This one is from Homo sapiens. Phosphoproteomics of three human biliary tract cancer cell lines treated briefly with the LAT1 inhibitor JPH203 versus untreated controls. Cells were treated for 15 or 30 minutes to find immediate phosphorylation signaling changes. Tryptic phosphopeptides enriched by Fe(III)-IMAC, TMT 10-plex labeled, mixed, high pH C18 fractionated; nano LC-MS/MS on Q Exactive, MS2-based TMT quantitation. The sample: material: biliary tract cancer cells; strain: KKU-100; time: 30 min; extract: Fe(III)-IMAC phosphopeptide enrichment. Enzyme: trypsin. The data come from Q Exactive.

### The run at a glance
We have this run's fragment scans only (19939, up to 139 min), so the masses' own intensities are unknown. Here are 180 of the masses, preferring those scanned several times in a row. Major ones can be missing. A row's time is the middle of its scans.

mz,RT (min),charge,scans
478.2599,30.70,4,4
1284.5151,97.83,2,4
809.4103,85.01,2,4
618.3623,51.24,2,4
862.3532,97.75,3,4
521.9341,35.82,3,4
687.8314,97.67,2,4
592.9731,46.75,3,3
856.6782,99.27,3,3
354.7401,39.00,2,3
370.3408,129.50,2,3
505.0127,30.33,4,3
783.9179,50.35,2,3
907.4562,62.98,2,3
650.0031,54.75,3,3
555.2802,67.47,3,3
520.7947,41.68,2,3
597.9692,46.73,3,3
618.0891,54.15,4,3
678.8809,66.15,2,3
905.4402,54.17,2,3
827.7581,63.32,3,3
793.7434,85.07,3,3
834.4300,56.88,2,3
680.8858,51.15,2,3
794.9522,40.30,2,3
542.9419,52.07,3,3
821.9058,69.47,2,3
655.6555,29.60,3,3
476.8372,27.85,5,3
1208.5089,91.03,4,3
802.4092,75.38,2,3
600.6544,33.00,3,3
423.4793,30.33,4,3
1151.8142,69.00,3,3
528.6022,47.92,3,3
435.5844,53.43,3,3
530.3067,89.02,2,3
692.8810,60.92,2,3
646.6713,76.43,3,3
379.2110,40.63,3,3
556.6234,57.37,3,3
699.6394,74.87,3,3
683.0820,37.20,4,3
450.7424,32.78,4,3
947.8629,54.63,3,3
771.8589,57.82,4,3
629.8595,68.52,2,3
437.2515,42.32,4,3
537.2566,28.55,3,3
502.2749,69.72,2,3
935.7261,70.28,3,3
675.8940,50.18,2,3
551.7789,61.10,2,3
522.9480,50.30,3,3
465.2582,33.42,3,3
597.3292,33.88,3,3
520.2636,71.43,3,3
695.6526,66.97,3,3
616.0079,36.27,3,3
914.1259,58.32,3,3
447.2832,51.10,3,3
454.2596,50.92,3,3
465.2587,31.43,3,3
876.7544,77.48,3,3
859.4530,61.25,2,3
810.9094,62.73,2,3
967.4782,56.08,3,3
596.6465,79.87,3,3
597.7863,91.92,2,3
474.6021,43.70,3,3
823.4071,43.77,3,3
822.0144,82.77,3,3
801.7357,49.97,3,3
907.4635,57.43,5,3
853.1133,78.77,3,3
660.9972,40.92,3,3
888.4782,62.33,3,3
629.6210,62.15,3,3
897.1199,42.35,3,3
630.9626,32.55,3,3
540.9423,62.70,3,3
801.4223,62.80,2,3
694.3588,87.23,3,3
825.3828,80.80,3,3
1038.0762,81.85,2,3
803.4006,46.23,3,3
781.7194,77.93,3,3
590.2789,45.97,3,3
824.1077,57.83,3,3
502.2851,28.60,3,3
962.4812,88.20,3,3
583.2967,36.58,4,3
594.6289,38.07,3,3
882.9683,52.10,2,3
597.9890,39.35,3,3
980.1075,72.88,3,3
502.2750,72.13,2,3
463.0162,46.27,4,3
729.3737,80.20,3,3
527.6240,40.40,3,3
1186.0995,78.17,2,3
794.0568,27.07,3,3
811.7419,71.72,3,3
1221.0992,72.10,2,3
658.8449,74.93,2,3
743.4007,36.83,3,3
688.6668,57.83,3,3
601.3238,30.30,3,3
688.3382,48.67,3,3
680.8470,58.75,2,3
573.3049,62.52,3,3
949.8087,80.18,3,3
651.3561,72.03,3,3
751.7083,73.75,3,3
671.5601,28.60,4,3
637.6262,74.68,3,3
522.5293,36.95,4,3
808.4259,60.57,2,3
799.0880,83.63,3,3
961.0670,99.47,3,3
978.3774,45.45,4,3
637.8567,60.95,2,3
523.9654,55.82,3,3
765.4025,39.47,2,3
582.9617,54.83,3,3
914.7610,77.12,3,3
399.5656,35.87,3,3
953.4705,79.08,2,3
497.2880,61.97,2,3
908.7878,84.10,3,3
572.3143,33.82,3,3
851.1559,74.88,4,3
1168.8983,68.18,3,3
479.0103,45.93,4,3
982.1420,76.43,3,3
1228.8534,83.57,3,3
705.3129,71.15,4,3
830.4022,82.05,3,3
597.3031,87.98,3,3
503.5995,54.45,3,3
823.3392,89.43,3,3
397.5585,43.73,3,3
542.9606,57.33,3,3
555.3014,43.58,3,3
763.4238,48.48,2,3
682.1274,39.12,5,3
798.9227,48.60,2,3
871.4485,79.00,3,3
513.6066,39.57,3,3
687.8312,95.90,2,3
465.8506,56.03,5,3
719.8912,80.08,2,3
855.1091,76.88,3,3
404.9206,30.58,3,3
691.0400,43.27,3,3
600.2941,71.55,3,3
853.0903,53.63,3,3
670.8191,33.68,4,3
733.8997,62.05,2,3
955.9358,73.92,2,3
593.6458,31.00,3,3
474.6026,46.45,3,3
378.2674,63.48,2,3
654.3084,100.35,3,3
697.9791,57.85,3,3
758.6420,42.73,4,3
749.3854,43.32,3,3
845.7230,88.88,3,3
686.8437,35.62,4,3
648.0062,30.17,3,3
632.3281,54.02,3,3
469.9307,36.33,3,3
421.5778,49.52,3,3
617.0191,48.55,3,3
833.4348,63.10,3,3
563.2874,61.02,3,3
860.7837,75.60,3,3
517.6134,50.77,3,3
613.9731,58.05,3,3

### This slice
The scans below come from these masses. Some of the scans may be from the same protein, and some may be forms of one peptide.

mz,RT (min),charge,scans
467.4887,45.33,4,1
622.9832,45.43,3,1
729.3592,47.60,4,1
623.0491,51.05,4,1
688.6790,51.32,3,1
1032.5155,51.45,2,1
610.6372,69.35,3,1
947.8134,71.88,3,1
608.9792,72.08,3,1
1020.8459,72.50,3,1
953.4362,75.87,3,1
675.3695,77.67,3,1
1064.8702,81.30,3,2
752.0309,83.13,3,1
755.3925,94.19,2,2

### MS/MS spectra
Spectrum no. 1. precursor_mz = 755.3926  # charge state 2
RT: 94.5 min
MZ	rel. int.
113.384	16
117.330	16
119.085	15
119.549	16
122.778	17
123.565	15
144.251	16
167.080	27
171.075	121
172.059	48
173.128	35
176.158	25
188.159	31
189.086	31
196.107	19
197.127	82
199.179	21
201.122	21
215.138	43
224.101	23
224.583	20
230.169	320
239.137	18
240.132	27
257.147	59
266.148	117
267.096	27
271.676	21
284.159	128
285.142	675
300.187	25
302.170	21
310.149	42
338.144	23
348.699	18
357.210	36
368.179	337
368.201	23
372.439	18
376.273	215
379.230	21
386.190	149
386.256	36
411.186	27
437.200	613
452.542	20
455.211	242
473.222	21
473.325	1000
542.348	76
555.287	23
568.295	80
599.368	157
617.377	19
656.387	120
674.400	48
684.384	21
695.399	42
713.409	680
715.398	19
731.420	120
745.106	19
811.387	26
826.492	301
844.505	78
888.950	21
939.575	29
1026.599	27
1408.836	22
Plausible peptides:
- (+229.16)-YLS(+79.97)YGSGPK(+229.16) 70%
- (+229.16)-YLSY(+79.97)GSGPK(+229.16) 15%
- (+229.16)-YLSYGS(+79.97)GPK(+229.16) 5%
Positional isomers that this scan does not fully resolve.
Source protein: Ubiquitin carboxyl-terminal hydrolase 25 (USP25, Q9UHP3)
Fragment matches (top candidate): cleaved tag = 230.169, y4-H2O^2+ = 300.187, y1 = 376.273, y2 = 473.325, y4-H2O = 599.368, y4 = 617.377, y5-H2O = 656.387, y5 = 674.400

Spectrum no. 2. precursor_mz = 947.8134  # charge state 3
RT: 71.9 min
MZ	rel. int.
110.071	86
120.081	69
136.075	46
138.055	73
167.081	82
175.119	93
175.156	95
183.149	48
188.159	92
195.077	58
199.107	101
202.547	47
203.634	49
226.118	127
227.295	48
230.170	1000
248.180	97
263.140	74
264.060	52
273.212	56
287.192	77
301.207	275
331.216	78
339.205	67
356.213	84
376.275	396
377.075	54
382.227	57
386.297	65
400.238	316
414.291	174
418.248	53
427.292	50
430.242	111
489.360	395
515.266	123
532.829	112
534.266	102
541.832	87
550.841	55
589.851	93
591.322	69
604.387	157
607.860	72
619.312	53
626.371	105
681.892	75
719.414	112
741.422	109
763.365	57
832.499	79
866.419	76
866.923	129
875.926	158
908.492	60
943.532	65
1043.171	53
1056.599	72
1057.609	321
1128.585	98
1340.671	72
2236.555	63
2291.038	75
Plausible peptides:
- (+229.16)-TS(+79.97)PLK(+229.16)DNPS(+79.97)PEPQLDDIK(+229.16) 98%
Source protein: ELL-associated factor 1 (EAF1, Q96JC9)
Fragment matches: cleaved tag = 230.170, b1 = 331.216, internal PQL = 339.205, y1 = 376.275, b2-H3PO4 = 400.238, y2 = 489.360, b6-H3PO4^2+ = 541.832, y3 = 604.387, y4 = 719.414, y5 = 832.499, y6-NH3 = 943.532, y7 = 1057.609

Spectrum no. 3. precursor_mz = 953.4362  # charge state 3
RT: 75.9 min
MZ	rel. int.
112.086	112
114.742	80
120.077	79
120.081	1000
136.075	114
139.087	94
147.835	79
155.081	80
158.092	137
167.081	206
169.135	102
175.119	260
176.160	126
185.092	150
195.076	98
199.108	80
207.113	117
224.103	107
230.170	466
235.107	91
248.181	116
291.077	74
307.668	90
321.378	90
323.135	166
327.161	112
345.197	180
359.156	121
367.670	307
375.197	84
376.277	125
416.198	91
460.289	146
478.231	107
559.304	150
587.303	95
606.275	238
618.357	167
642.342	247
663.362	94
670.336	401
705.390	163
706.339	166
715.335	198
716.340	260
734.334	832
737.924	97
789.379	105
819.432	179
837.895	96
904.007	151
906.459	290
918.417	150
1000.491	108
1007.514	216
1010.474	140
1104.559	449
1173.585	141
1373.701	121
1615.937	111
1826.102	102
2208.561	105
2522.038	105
Plausible peptides:
- (+229.16)-DM(+15.99)NQPSSSFFSIS(+79.97)PTSNSSATIAR picked at isotope +1 95%
Source protein: Double-stranded RNA-binding protein Staufen homolog 2 (STAU2, Q9NUL3)
Fragment matches: R-NH3 immonium = 112.086, F immonium = 120.081, y1-NH3 = 158.092, internal PS-H2O = 167.081, y1 = 175.119, internal PS = 185.092, internal PT = 199.108, internal SF-CO = 207.113, cleaved tag = 230.170, internal SF = 235.107, b1 = 345.197, internal PSSS = 359.156, y4 = 460.289, y12-H3PO4^2+ = 587.303, b3 = 606.275, y6 = 618.357, b4-CH4SO = 670.336, y7 = 705.390, a4 = 706.339, b4 = 734.334, y8 = 819.432, y9 = 906.459, b6 = 918.417, y10 = 1007.514, y11 = 1104.559, y12-H3PO4 = 1173.585, y14-H3PO4 = 1373.701

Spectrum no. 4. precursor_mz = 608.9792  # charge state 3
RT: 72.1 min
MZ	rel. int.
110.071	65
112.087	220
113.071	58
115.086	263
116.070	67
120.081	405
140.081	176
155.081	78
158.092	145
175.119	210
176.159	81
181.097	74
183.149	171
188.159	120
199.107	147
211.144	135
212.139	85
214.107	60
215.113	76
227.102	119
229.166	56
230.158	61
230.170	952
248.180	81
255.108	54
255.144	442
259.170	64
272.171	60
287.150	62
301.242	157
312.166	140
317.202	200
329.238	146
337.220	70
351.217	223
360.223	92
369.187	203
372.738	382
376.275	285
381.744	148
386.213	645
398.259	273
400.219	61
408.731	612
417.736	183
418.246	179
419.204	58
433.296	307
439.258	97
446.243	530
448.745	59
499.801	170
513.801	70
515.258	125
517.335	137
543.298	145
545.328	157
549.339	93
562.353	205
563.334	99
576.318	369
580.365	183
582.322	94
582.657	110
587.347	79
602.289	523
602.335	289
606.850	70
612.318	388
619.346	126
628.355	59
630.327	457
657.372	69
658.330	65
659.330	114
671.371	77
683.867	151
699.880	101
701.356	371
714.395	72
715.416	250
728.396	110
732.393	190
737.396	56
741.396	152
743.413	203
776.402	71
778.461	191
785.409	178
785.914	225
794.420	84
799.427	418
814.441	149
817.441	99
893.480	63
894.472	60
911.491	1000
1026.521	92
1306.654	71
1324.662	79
Plausible peptides:
- (+229.16)-VS(+79.97)FRDPLVSEGGPR 99%
Source protein: Prickle planar cell polarity protein 3 (PRICKLE3, O43900)
Fragment matches: R-NH3 immonium = 112.087, F immonium = 120.081, internal GP = 155.081, y1-NH3 = 158.092, y1 = 175.119, internal PL-CO = 183.149, internal PL = 211.144, cleaved tag = 230.170, y2-NH3 = 255.144, y2 = 272.171, a1 = 301.242, y3-NH3 = 312.166, b1 = 329.238, b4-H3PO4^2+ = 351.217, y4-NH3 = 369.187, y4 = 386.213, b2-H3PO4 = 398.259, b5-H3PO4^2+ = 408.731, internal FRD = 419.204, b7-H3PO4^2+ = 513.801, y5 = 515.258, b3-H3PO4 = 545.328, b8-H3PO4^2+ = 563.334, precursor-H3PO4^3+ = 576.318, y6 = 602.289, b9-H3PO4^2+ = 606.850, b8^2+ = 612.318, b10-H3PO4^2+ = 671.371, b11-H3PO4^2+ = 699.880, y7 = 701.356, b12-H3PO4^2+ = 728.396, y8 = 814.441, y9-H2O = 893.480, y9-NH3 = 894.472, y9 = 911.491, y10 = 1026.521

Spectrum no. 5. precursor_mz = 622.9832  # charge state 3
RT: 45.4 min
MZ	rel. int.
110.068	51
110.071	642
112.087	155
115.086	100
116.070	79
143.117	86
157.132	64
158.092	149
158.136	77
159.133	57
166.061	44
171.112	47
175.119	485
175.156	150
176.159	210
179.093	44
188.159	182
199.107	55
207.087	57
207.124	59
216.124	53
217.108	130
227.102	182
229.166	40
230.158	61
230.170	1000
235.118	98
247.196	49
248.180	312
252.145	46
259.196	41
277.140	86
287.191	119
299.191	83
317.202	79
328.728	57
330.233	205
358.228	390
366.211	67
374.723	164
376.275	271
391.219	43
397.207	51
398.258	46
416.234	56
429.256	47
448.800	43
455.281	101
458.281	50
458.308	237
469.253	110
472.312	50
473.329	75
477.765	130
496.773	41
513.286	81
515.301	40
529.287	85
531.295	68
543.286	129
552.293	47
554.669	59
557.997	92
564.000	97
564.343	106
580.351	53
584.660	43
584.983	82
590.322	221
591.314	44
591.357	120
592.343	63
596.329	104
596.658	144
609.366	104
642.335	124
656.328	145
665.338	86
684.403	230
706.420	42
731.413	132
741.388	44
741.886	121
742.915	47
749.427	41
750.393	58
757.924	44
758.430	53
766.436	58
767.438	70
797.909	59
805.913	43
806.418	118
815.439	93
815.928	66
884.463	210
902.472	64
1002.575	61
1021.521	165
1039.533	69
Plausible peptides:
- (+229.16)-GAPHRHS(+79.97)MPELGLR 99%
Source protein: Prickle planar cell polarity protein 3 (PRICKLE3, O43900)
Fragment matches: H immonium = 110.071, R-NH3 immonium = 112.087, y1-NH3 = 158.092, y1 = 175.119, cleaved tag = 230.170, a1 = 259.196, b1 = 287.191, a2 = 330.233, b2 = 358.228, b5-NH3^2+ = 366.211, b5^2+ = 374.723, internal PHR = 391.219, internal PELG = 397.207, b3 = 455.281, y4 = 458.308, b7-H3PO4^2+ = 477.765, b8-H3PO4^2+ = 543.286, a4 = 564.343, precursor-H3PO4^3+ = 590.322, b4 = 592.343, b10-H3PO4^2+ = 656.328, y6 = 684.403, b5-NH3 = 731.413, b12-H3PO4^2+ = 741.388, y13-H3PO4^2+ = 741.886, y7 = 815.439, y8-H3PO4 = 884.463, y9-H3PO4 = 1021.521

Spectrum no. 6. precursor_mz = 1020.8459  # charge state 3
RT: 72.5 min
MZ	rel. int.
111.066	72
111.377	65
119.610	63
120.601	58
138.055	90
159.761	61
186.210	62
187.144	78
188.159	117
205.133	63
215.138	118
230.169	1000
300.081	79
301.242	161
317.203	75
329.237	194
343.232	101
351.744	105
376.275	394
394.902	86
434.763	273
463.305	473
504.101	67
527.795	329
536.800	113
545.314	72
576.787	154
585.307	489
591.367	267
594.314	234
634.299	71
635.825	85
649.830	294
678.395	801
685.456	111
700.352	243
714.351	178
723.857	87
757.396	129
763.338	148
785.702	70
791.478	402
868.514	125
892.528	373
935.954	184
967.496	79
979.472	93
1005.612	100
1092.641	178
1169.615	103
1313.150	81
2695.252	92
Plausible peptides:
- (+229.16)-VLSRNS(+79.97)ADDEELTNDSLTLSQSK(+229.16) 98%
Source protein: PHD finger protein 14 (PHF14, O94880)
Fragment matches: internal LT-CO = 187.144, internal LT = 215.138, cleaved tag = 230.169, a1 = 301.242, b1 = 329.237, b4^2+ = 343.232, y1 = 376.275, b6-H3PO4^2+ = 434.763, y2 = 463.305, b8-H3PO4^2+ = 527.795, b8^2+ = 576.787, b9-H3PO4^2+ = 585.307, y3 = 591.367, b9^2+ = 634.299, b10-H3PO4^2+ = 649.830, y4 = 678.395, b4 = 685.456, b11-H3PO4^2+ = 714.351, b11^2+ = 763.338, y5 = 791.478, b6-H3PO4 = 868.514, y6 = 892.528, b15-H3PO4^2+ = 935.954, b16-H3PO4^2+ = 979.472, y7 = 1005.612, y8 = 1092.641, b9-H3PO4 = 1169.615

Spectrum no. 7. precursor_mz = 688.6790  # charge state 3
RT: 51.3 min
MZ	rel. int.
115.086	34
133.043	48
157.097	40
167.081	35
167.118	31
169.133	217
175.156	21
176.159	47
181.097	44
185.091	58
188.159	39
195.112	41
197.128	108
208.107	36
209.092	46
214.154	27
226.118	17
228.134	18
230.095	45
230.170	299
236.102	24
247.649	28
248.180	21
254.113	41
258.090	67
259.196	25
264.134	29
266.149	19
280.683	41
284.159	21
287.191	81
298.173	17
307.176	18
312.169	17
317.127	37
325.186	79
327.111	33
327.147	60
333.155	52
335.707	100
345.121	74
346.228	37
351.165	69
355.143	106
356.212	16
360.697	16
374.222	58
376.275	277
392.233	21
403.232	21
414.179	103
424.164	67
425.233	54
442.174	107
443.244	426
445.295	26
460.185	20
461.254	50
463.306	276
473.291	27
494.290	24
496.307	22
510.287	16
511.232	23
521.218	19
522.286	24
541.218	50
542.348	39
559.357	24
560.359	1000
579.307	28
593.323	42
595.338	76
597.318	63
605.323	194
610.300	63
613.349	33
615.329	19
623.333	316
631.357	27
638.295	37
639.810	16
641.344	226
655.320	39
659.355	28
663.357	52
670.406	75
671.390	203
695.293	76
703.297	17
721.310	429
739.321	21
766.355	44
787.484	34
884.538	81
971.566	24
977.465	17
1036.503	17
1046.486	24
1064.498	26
Plausible peptides:
- (+229.16)-GSS(+79.97)PTPPC(+57.02)SPVQPSK(+229.16) 90%
- (+229.16)-GSSPT(+79.97)PPC(+57.02)SPVQPSK(+229.16) 5%
Positional isomers that this scan does not fully resolve.
Source protein: Double-stranded RNA-binding protein Staufen homolog 2 (STAU2, Q9NUL3)
Fragment matches (top candidate): C(cam) immonium = 133.043, internal SP-CO = 157.097, internal SP-H2O = 167.081, internal PP-CO = 167.118, internal PV-CO = 169.133, internal SP = 185.091, internal PP = 195.112, internal PV = 197.128, internal QP = 226.118, internal VQ = 228.134, internal PC(+57.02)-CO = 230.095, cleaved tag = 230.170, internal PC(+57.02) = 258.090, a1 = 259.196, internal SPV-H2O = 266.149, y3^2+ = 280.683, internal SPV = 284.159, b1 = 287.191, internal PVQ = 325.186, internal PC(+57.02)S-H2O = 327.111, y4-H2O^2+ = 335.707, internal PC(+57.02)S = 345.121, a2 = 346.228, internal PPC(+57.02) = 355.143, b2-H2O = 356.212, b2 = 374.222, y1 = 376.275, internal PPC(+57.02)S = 442.174, b3-H3PO4 = 443.244, y2-H2O = 445.295, y2 = 463.306, b3 = 541.218, y3-H2O = 542.348, y3 = 560.359, internal PPC(+57.02)SPV = 638.295, b5-H3PO4 = 641.344, y10^2+ = 663.357, y4-H2O = 670.406, y4-NH3 = 671.390, b5-H2O = 721.310, b5 = 739.321, y5 = 787.484, y6 = 884.538, y7 = 971.566

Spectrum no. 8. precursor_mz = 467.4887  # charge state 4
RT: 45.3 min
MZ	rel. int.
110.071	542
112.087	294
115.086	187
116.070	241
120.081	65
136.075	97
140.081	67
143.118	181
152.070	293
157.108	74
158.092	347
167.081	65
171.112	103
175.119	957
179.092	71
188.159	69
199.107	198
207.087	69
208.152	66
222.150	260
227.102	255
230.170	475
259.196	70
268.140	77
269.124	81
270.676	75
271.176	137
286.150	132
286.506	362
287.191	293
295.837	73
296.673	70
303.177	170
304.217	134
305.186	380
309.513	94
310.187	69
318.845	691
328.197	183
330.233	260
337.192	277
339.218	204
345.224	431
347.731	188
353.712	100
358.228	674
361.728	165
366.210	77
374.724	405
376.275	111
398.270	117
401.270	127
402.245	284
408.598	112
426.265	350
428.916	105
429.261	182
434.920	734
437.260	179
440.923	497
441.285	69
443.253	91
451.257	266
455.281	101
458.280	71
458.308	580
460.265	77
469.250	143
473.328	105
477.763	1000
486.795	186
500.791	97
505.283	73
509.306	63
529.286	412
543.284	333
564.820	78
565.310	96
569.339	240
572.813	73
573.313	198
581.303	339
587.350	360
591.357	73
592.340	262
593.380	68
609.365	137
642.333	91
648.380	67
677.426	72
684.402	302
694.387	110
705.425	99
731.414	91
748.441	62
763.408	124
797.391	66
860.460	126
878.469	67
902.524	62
The same neutral mass as scan 5, at another charge and at about the same time. Shared peaks include that scan's b1, b2, b3, b4, b5^2+, y1, y4 and y6.
Plausible peptides:
- (+229.16)-GAPHRHS(+79.97)MPELGLR 99%
Source protein: Prickle planar cell polarity protein 3 (PRICKLE3, O43900)
Fragment matches: H immonium = 110.071, R-NH3 immonium = 112.087, y1-H2O = 157.108, y1-NH3 = 158.092, y1 = 175.119, cleaved tag = 230.170, a1 = 259.196, y2-NH3 = 271.176, b1 = 287.191, b6^3+ = 295.837, b4^2+ = 296.673, y3-NH3 = 328.197, a2 = 330.233, y3 = 345.224, b2 = 358.228, b5-NH3^2+ = 366.210, b5^2+ = 374.724, y4-NH3 = 441.285, b6^2+ = 443.253, b3 = 455.281, y4 = 458.308, b7-H3PO4^2+ = 477.763, b8-H3PO4^2+ = 543.284, y5-H2O = 569.339, y5 = 587.350, b4 = 592.340, y6 = 684.402, b5-NH3 = 731.414, b5 = 748.441

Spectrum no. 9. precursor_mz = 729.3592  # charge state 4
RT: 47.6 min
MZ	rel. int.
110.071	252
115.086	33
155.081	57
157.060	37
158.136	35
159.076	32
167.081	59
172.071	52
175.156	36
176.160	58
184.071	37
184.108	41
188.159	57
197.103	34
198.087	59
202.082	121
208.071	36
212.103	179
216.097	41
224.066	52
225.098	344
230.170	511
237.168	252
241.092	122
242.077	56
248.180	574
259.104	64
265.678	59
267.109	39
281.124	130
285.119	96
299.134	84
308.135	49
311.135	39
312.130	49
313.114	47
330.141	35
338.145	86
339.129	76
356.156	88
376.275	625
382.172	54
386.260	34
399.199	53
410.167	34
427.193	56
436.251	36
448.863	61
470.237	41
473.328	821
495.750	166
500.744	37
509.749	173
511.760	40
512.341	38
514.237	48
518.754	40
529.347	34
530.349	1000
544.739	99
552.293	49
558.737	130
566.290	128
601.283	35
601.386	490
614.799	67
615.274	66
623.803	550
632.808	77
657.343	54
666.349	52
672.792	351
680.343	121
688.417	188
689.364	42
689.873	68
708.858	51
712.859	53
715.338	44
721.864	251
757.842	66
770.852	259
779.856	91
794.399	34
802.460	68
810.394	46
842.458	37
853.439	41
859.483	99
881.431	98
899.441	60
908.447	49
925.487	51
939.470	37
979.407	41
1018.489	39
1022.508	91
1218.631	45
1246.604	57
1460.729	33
Plausible peptides:
- (+229.16)-SHT(+79.97)SEGAHLDITPNSGAAGNSAGPK(+229.16) 45%
- (+229.16)-SHTS(+79.97)EGAHLDITPNSGAAGNSAGPK(+229.16) 35%
- (+229.16)-S(+79.97)HTSEGAHLDITPNSGAAGNSAGPK(+229.16) 20%
Positional isomers that this scan does not fully resolve.
Source protein: Protein NDRG1 (NDRG1, Q92597)
Fragment matches (top candidate): H immonium = 110.071, internal GP = 155.081, internal SA = 159.076, internal GN = 172.071, internal NS-H2O = 184.071, internal PN-CO = 184.108, internal SGA-H2O = 198.087, internal NS = 202.082, internal PN = 212.103, internal SGA = 216.097, cleaved tag = 230.170, y2^2+ = 237.168, internal NSG-H2O = 241.092, internal NSG = 259.104, y3^2+ = 265.678, internal PNS-H2O = 281.124, internal PNS = 299.134, internal NSGA = 330.141, internal PNSG = 356.156, y1 = 376.275, internal PNSGA = 427.193, b2-H2O = 436.251, b10^3+ = 448.863, y2 = 473.328, b8-H3PO4^2+ = 509.749, y3-H2O = 512.341, y3 = 530.349, b8^2+ = 558.737, b9-H3PO4^2+ = 566.290, y4 = 601.386, b9^2+ = 615.274, b10-H3PO4^2+ = 623.803, b10^2+ = 672.792, b11-H3PO4^2+ = 680.343, y5 = 688.417, b12-H2O^2+ = 770.852, b12^2+ = 779.856, y6 = 802.460, b6-H3PO4 = 810.394, y7-NH3 = 842.458, y7 = 859.483, b7-H3PO4 = 881.431, b16-H3PO4^2+ = 908.447, b7 = 979.407, b8-H3PO4 = 1018.489, b10-H3PO4 = 1246.604, b12-H3PO4 = 1460.729

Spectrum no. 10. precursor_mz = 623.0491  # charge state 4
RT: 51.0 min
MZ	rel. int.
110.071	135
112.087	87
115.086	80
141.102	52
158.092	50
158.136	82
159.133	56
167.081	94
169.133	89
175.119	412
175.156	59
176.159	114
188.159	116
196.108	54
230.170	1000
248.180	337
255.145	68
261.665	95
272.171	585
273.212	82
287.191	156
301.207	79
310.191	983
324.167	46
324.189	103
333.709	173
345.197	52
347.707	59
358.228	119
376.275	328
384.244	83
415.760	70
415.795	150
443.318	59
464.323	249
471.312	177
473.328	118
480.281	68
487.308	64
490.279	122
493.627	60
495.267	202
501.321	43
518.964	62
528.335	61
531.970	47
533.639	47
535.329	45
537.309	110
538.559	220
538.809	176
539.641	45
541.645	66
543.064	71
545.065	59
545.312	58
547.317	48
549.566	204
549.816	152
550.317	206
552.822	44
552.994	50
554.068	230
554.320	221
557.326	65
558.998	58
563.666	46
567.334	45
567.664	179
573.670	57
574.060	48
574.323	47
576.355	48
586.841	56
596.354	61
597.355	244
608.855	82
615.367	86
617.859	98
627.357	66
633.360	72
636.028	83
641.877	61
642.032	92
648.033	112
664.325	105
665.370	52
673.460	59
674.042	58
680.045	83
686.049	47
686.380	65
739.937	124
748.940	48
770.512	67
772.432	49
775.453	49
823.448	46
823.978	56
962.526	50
Plausible peptides: unidentified

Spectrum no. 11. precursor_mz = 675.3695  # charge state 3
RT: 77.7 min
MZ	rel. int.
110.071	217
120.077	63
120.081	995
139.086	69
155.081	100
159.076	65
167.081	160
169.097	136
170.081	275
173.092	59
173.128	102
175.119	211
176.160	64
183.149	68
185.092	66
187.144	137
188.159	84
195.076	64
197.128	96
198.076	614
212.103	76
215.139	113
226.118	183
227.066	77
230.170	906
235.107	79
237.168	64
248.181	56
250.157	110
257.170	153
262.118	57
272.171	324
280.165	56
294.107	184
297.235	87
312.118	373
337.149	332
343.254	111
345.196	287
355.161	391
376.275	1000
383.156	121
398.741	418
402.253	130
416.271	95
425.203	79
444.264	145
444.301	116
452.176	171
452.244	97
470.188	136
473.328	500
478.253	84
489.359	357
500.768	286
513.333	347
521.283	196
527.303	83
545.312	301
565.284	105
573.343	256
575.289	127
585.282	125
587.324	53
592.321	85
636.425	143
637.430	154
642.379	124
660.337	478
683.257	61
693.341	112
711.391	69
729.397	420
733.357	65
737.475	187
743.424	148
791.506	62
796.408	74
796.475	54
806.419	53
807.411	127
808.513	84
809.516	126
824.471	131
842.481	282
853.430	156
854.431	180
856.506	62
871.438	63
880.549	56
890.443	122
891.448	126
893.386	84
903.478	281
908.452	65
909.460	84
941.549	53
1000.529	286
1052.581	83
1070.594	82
Plausible peptides:
- (+229.16)-VSPTEIVLES(+79.97)FHK(+229.16) 90%
Source protein: Protein NPAT (NPAT, Q14207)
Fragment matches: H immonium = 110.071, F immonium = 120.081, cleaved tag = 230.170, y2^2+ = 257.170, y1 = 376.275, b2 = 416.271, b3 = 513.333, b5 = 743.424, y11-NH3^2+ = 796.408, b6 = 856.506

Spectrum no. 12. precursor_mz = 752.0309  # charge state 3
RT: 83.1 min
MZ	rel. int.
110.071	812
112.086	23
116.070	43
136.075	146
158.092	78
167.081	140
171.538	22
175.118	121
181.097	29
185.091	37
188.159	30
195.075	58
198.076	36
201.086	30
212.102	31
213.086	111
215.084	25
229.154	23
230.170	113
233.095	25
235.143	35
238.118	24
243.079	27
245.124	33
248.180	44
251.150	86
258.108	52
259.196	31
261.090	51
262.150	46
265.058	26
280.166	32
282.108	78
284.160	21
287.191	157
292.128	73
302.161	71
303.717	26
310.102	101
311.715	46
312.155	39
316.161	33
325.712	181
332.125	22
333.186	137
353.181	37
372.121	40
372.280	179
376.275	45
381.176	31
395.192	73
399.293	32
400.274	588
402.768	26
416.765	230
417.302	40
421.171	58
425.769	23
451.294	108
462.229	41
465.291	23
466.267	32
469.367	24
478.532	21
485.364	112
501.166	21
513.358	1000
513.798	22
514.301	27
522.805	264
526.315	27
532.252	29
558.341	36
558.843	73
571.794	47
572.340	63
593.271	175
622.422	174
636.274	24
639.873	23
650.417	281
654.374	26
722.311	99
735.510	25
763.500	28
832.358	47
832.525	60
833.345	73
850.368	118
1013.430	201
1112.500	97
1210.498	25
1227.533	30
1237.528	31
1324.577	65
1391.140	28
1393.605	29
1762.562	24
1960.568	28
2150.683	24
Plausible peptides:
- (+229.16)-GILHLS(+79.97)PDVYQEMEASR 99%
Source protein: Double-stranded RNA-binding protein Staufen homolog 2 (STAU2, Q9NUL3)
Fragment matches: H immonium = 110.071, R-NH3 immonium = 112.086, Y immonium = 136.075, y1-NH3 = 158.092, y1 = 175.118, internal PD-CO = 185.091, internal EA = 201.086, internal PD = 213.086, cleaved tag = 230.170, internal EM-CO = 233.095, internal EM-H2O = 243.079, y2-NH3 = 245.124, internal LH = 251.150, internal QE = 258.108, a1 = 259.196, internal EM = 261.090, y2 = 262.150, internal S(+79.97)P = 265.058, b1 = 287.191, internal YQ = 292.128, internal PDV = 312.155, y3-NH3 = 316.161, b4^2+ = 325.712, internal MEA = 332.125, y3 = 333.186, a2 = 372.280, b2 = 400.274, b6-H3PO4^2+ = 416.765, internal YQE = 421.171, y4 = 462.229, b7-H3PO4^2+ = 465.291, a3 = 485.364, b3 = 513.358, b8-H3PO4^2+ = 522.805, b8^2+ = 571.794, b9-H3PO4^2+ = 572.340, y5 = 593.271, a4 = 622.422, b4 = 650.417, y6 = 722.311, a5 = 735.510, b5 = 763.500, y7-H2O = 832.358, b6-H3PO4 = 832.525, y7-NH3 = 833.345, y7 = 850.368, y8 = 1013.430, y9 = 1112.500, y10-NH3 = 1210.498, y10 = 1227.533, y11 = 1324.577, y12-H3PO4 = 1393.605

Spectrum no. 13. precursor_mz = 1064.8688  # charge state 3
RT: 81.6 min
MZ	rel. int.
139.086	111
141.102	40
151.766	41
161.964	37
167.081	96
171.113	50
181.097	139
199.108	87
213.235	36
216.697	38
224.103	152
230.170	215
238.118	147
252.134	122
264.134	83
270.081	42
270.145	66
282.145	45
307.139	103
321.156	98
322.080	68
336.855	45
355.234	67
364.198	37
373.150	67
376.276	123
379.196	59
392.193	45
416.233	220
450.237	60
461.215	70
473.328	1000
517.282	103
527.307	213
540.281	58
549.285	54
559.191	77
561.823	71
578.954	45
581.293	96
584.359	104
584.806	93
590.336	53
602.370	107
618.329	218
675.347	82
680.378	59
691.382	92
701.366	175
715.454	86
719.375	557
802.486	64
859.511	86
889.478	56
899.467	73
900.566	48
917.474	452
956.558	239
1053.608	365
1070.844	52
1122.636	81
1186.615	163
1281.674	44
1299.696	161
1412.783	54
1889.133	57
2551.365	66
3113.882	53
Plausible peptides:
- (+229.16)-ADTTTPTPTAILAPGS(+79.97)PAS(+79.97)PPGSLEPK(+229.16) 98%
Source protein: Bromodomain-containing protein 2 (BRD2, P25440)
Fragment matches: internal TP-CO = 171.113, internal TP-H2O = 181.097, internal TP = 199.108, cleaved tag = 230.170, internal PPG = 252.134, internal PTA = 270.145, internal PGS(+79.97) = 322.080, y1 = 376.276, b2 = 416.233, y2 = 473.328, b3 = 517.282, y8^2+ = 527.307, y9-H3PO4^2+ = 561.823, internal PPGSLE = 581.293, y3-H2O = 584.359, a4 = 590.336, y3 = 602.370, b4 = 618.329, a5 = 691.382, b5-H2O = 701.366, y4 = 715.454, b5 = 719.375, y5 = 802.486, y6 = 859.511, a7 = 889.478, b7-H2O = 899.467, b7 = 917.474, y7 = 956.558, y8 = 1053.608, y9-H3PO4 = 1122.636, b10 = 1186.615, b11-H2O = 1281.674, b11 = 1299.696, b12 = 1412.783

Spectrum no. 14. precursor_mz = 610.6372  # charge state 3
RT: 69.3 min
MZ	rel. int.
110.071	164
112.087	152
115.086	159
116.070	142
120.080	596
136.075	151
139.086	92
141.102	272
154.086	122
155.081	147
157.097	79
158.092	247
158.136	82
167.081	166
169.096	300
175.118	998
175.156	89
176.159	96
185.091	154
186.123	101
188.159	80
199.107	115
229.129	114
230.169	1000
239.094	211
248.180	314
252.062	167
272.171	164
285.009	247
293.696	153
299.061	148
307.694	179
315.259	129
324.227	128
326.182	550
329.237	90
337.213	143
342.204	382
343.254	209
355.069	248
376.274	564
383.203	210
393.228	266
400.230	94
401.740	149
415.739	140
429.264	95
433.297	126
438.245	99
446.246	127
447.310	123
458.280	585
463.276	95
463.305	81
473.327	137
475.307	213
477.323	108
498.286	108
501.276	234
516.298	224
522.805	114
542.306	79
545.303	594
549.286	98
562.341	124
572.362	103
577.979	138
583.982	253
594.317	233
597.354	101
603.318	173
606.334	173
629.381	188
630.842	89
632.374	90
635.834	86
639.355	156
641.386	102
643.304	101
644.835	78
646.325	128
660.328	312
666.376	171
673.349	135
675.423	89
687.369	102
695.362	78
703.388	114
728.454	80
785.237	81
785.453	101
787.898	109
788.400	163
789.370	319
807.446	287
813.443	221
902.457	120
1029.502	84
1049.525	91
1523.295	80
Plausible peptides:
- (+229.16)-LDRS(+79.97)FLEDTTPAR 99%
Source protein: Rab-like protein 6 (RABL6, Q3YEC7)
Fragment matches: R-NH3 immonium = 112.087, F immonium = 120.080, y1-NH3 = 158.092, y1 = 175.118, y2-NH3 = 229.129, cleaved tag = 230.169, b3^2+ = 307.694, a1 = 315.259, y3-NH3 = 326.182, b4-H3PO4^2+ = 342.204, b1 = 343.254, b5-H3PO4^2+ = 415.739, b2 = 458.280, y5 = 545.303, precursor-H3PO4^3+ = 577.979, b8-H3PO4^2+ = 594.317, b3-NH3 = 597.354, b8^2+ = 643.304, b9-H3PO4^2+ = 644.835, y6 = 660.328, b10-H3PO4^2+ = 695.362, y7 = 789.370, y8 = 902.457, y9 = 1049.525

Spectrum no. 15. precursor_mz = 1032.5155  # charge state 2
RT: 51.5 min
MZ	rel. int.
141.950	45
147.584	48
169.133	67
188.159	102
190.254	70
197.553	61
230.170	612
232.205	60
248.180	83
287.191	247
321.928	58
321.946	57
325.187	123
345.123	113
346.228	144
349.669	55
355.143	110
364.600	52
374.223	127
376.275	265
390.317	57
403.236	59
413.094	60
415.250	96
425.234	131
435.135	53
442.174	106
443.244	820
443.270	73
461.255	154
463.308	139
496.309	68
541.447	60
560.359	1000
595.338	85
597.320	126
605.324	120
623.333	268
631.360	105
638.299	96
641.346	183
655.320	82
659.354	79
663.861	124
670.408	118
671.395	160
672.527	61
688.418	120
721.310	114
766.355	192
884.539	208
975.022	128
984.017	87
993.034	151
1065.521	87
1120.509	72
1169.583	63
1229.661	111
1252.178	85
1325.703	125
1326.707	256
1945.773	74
Same neutral mass as scan 7, in a different charge state and at about the same time. A modification may sit on another residue here, which would move the fragments between the two sites. Recurring here: that scan's b1, b2, y1, y2, y3 and y6.
Plausible peptides:
- (+229.16)-GSSPT(+79.97)PPC(+57.02)SPVQPSK(+229.16) 65%
- (+229.16)-GSSPTPPC(+57.02)S(+79.97)PVQPSK(+229.16) 20%
- (+229.16)-GSS(+79.97)PTPPC(+57.02)SPVQPSK(+229.16) 15%
Positional isomers that this scan does not fully resolve.
Source protein: Double-stranded RNA-binding protein Staufen homolog 2 (STAU2, Q9NUL3)
Fragment matches (top candidate): cleaved tag = 230.170, b1 = 287.191, internal PVQ = 325.187, internal PC(+57.02)S = 345.123, a2 = 346.228, internal PPC(+57.02) = 355.143, b2 = 374.223, y1 = 376.275, internal PPC(+57.02)S = 442.174, b3-H2O = 443.244, b3 = 461.255, y2 = 463.308, y3 = 560.359, internal PPC(+57.02)SPV = 638.299, b5-H3PO4 = 641.346, y4-H2O = 670.408, y4-NH3 = 671.395, y4 = 688.418, b5-H2O = 721.310, y6 = 884.539, y10 = 1325.703

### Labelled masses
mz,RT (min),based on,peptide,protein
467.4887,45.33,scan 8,(+229.16)-GAPHRHS(+79.97)MPELGLR,PRICKLE3
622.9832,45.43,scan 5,(+229.16)-GAPHRHS(+79.97)MPELGLR,PRICKLE3
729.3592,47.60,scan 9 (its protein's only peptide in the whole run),(+229.16)-SHT(+79.97)SEGAHLDITPNSGAAGNSAGPK(+229.16) (site uncertain),NDRG1 (rests on one peptide)
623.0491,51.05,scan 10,unlabelled,-
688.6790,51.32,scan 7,(+229.16)-GSS(+79.97)PTPPC(+57.02)SPVQPSK(+229.16) (site uncertain),STAU2
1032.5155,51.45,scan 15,(+229.16)-GSSPT(+79.97)PPC(+57.02)SPVQPSK(+229.16) (site uncertain),STAU2
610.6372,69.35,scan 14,(+229.16)-LDRS(+79.97)FLEDTTPAR,RABL6
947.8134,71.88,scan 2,(+229.16)-TS(+79.97)PLK(+229.16)DNPS(+79.97)PEPQLDDIK(+229.16),EAF1
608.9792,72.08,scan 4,(+229.16)-VS(+79.97)FRDPLVSEGGPR,PRICKLE3
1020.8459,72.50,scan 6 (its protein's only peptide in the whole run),(+229.16)-VLSRNS(+79.97)ADDEELTNDSLTLSQSK(+229.16),PHF14 (rests on one peptide)
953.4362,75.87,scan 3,(+229.16)-DM(+15.99)NQPSSSFFSIS(+79.97)PTSNSSATIAR picked at isotope +1,STAU2
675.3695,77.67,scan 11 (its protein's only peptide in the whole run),(+229.16)-VSPTEIVLES(+79.97)FHK(+229.16),NPAT (rests on one peptide)
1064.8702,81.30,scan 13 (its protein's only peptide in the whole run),(+229.16)-ADTTTPTPTAILAPGS(+79.97)PAS(+79.97)PPGSLEPK(+229.16),BRD2 (rests on one peptide)
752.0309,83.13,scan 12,(+229.16)-GILHLS(+79.97)PDVYQEMEASR,STAU2
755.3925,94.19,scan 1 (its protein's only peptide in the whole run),(+229.16)-YLS(+79.97)YGSGPK(+229.16) (site uncertain),USP25 (rests on one peptide)

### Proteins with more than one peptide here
- Scans 3, 7, 12 and 15: 3 peptides of Double-stranded RNA-binding protein Staufen homolog 2 (STAU2, Q9NUL3). These scans cover residues 411-427, 443-466 and 484-498 of its 570 residues.
- Scans 4, 5 and 8: 2 peptides of Prickle planar cell polarity protein 3 (PRICKLE3, O43900). These scans cover residues 431-444 and 474-487 of its 615 residues.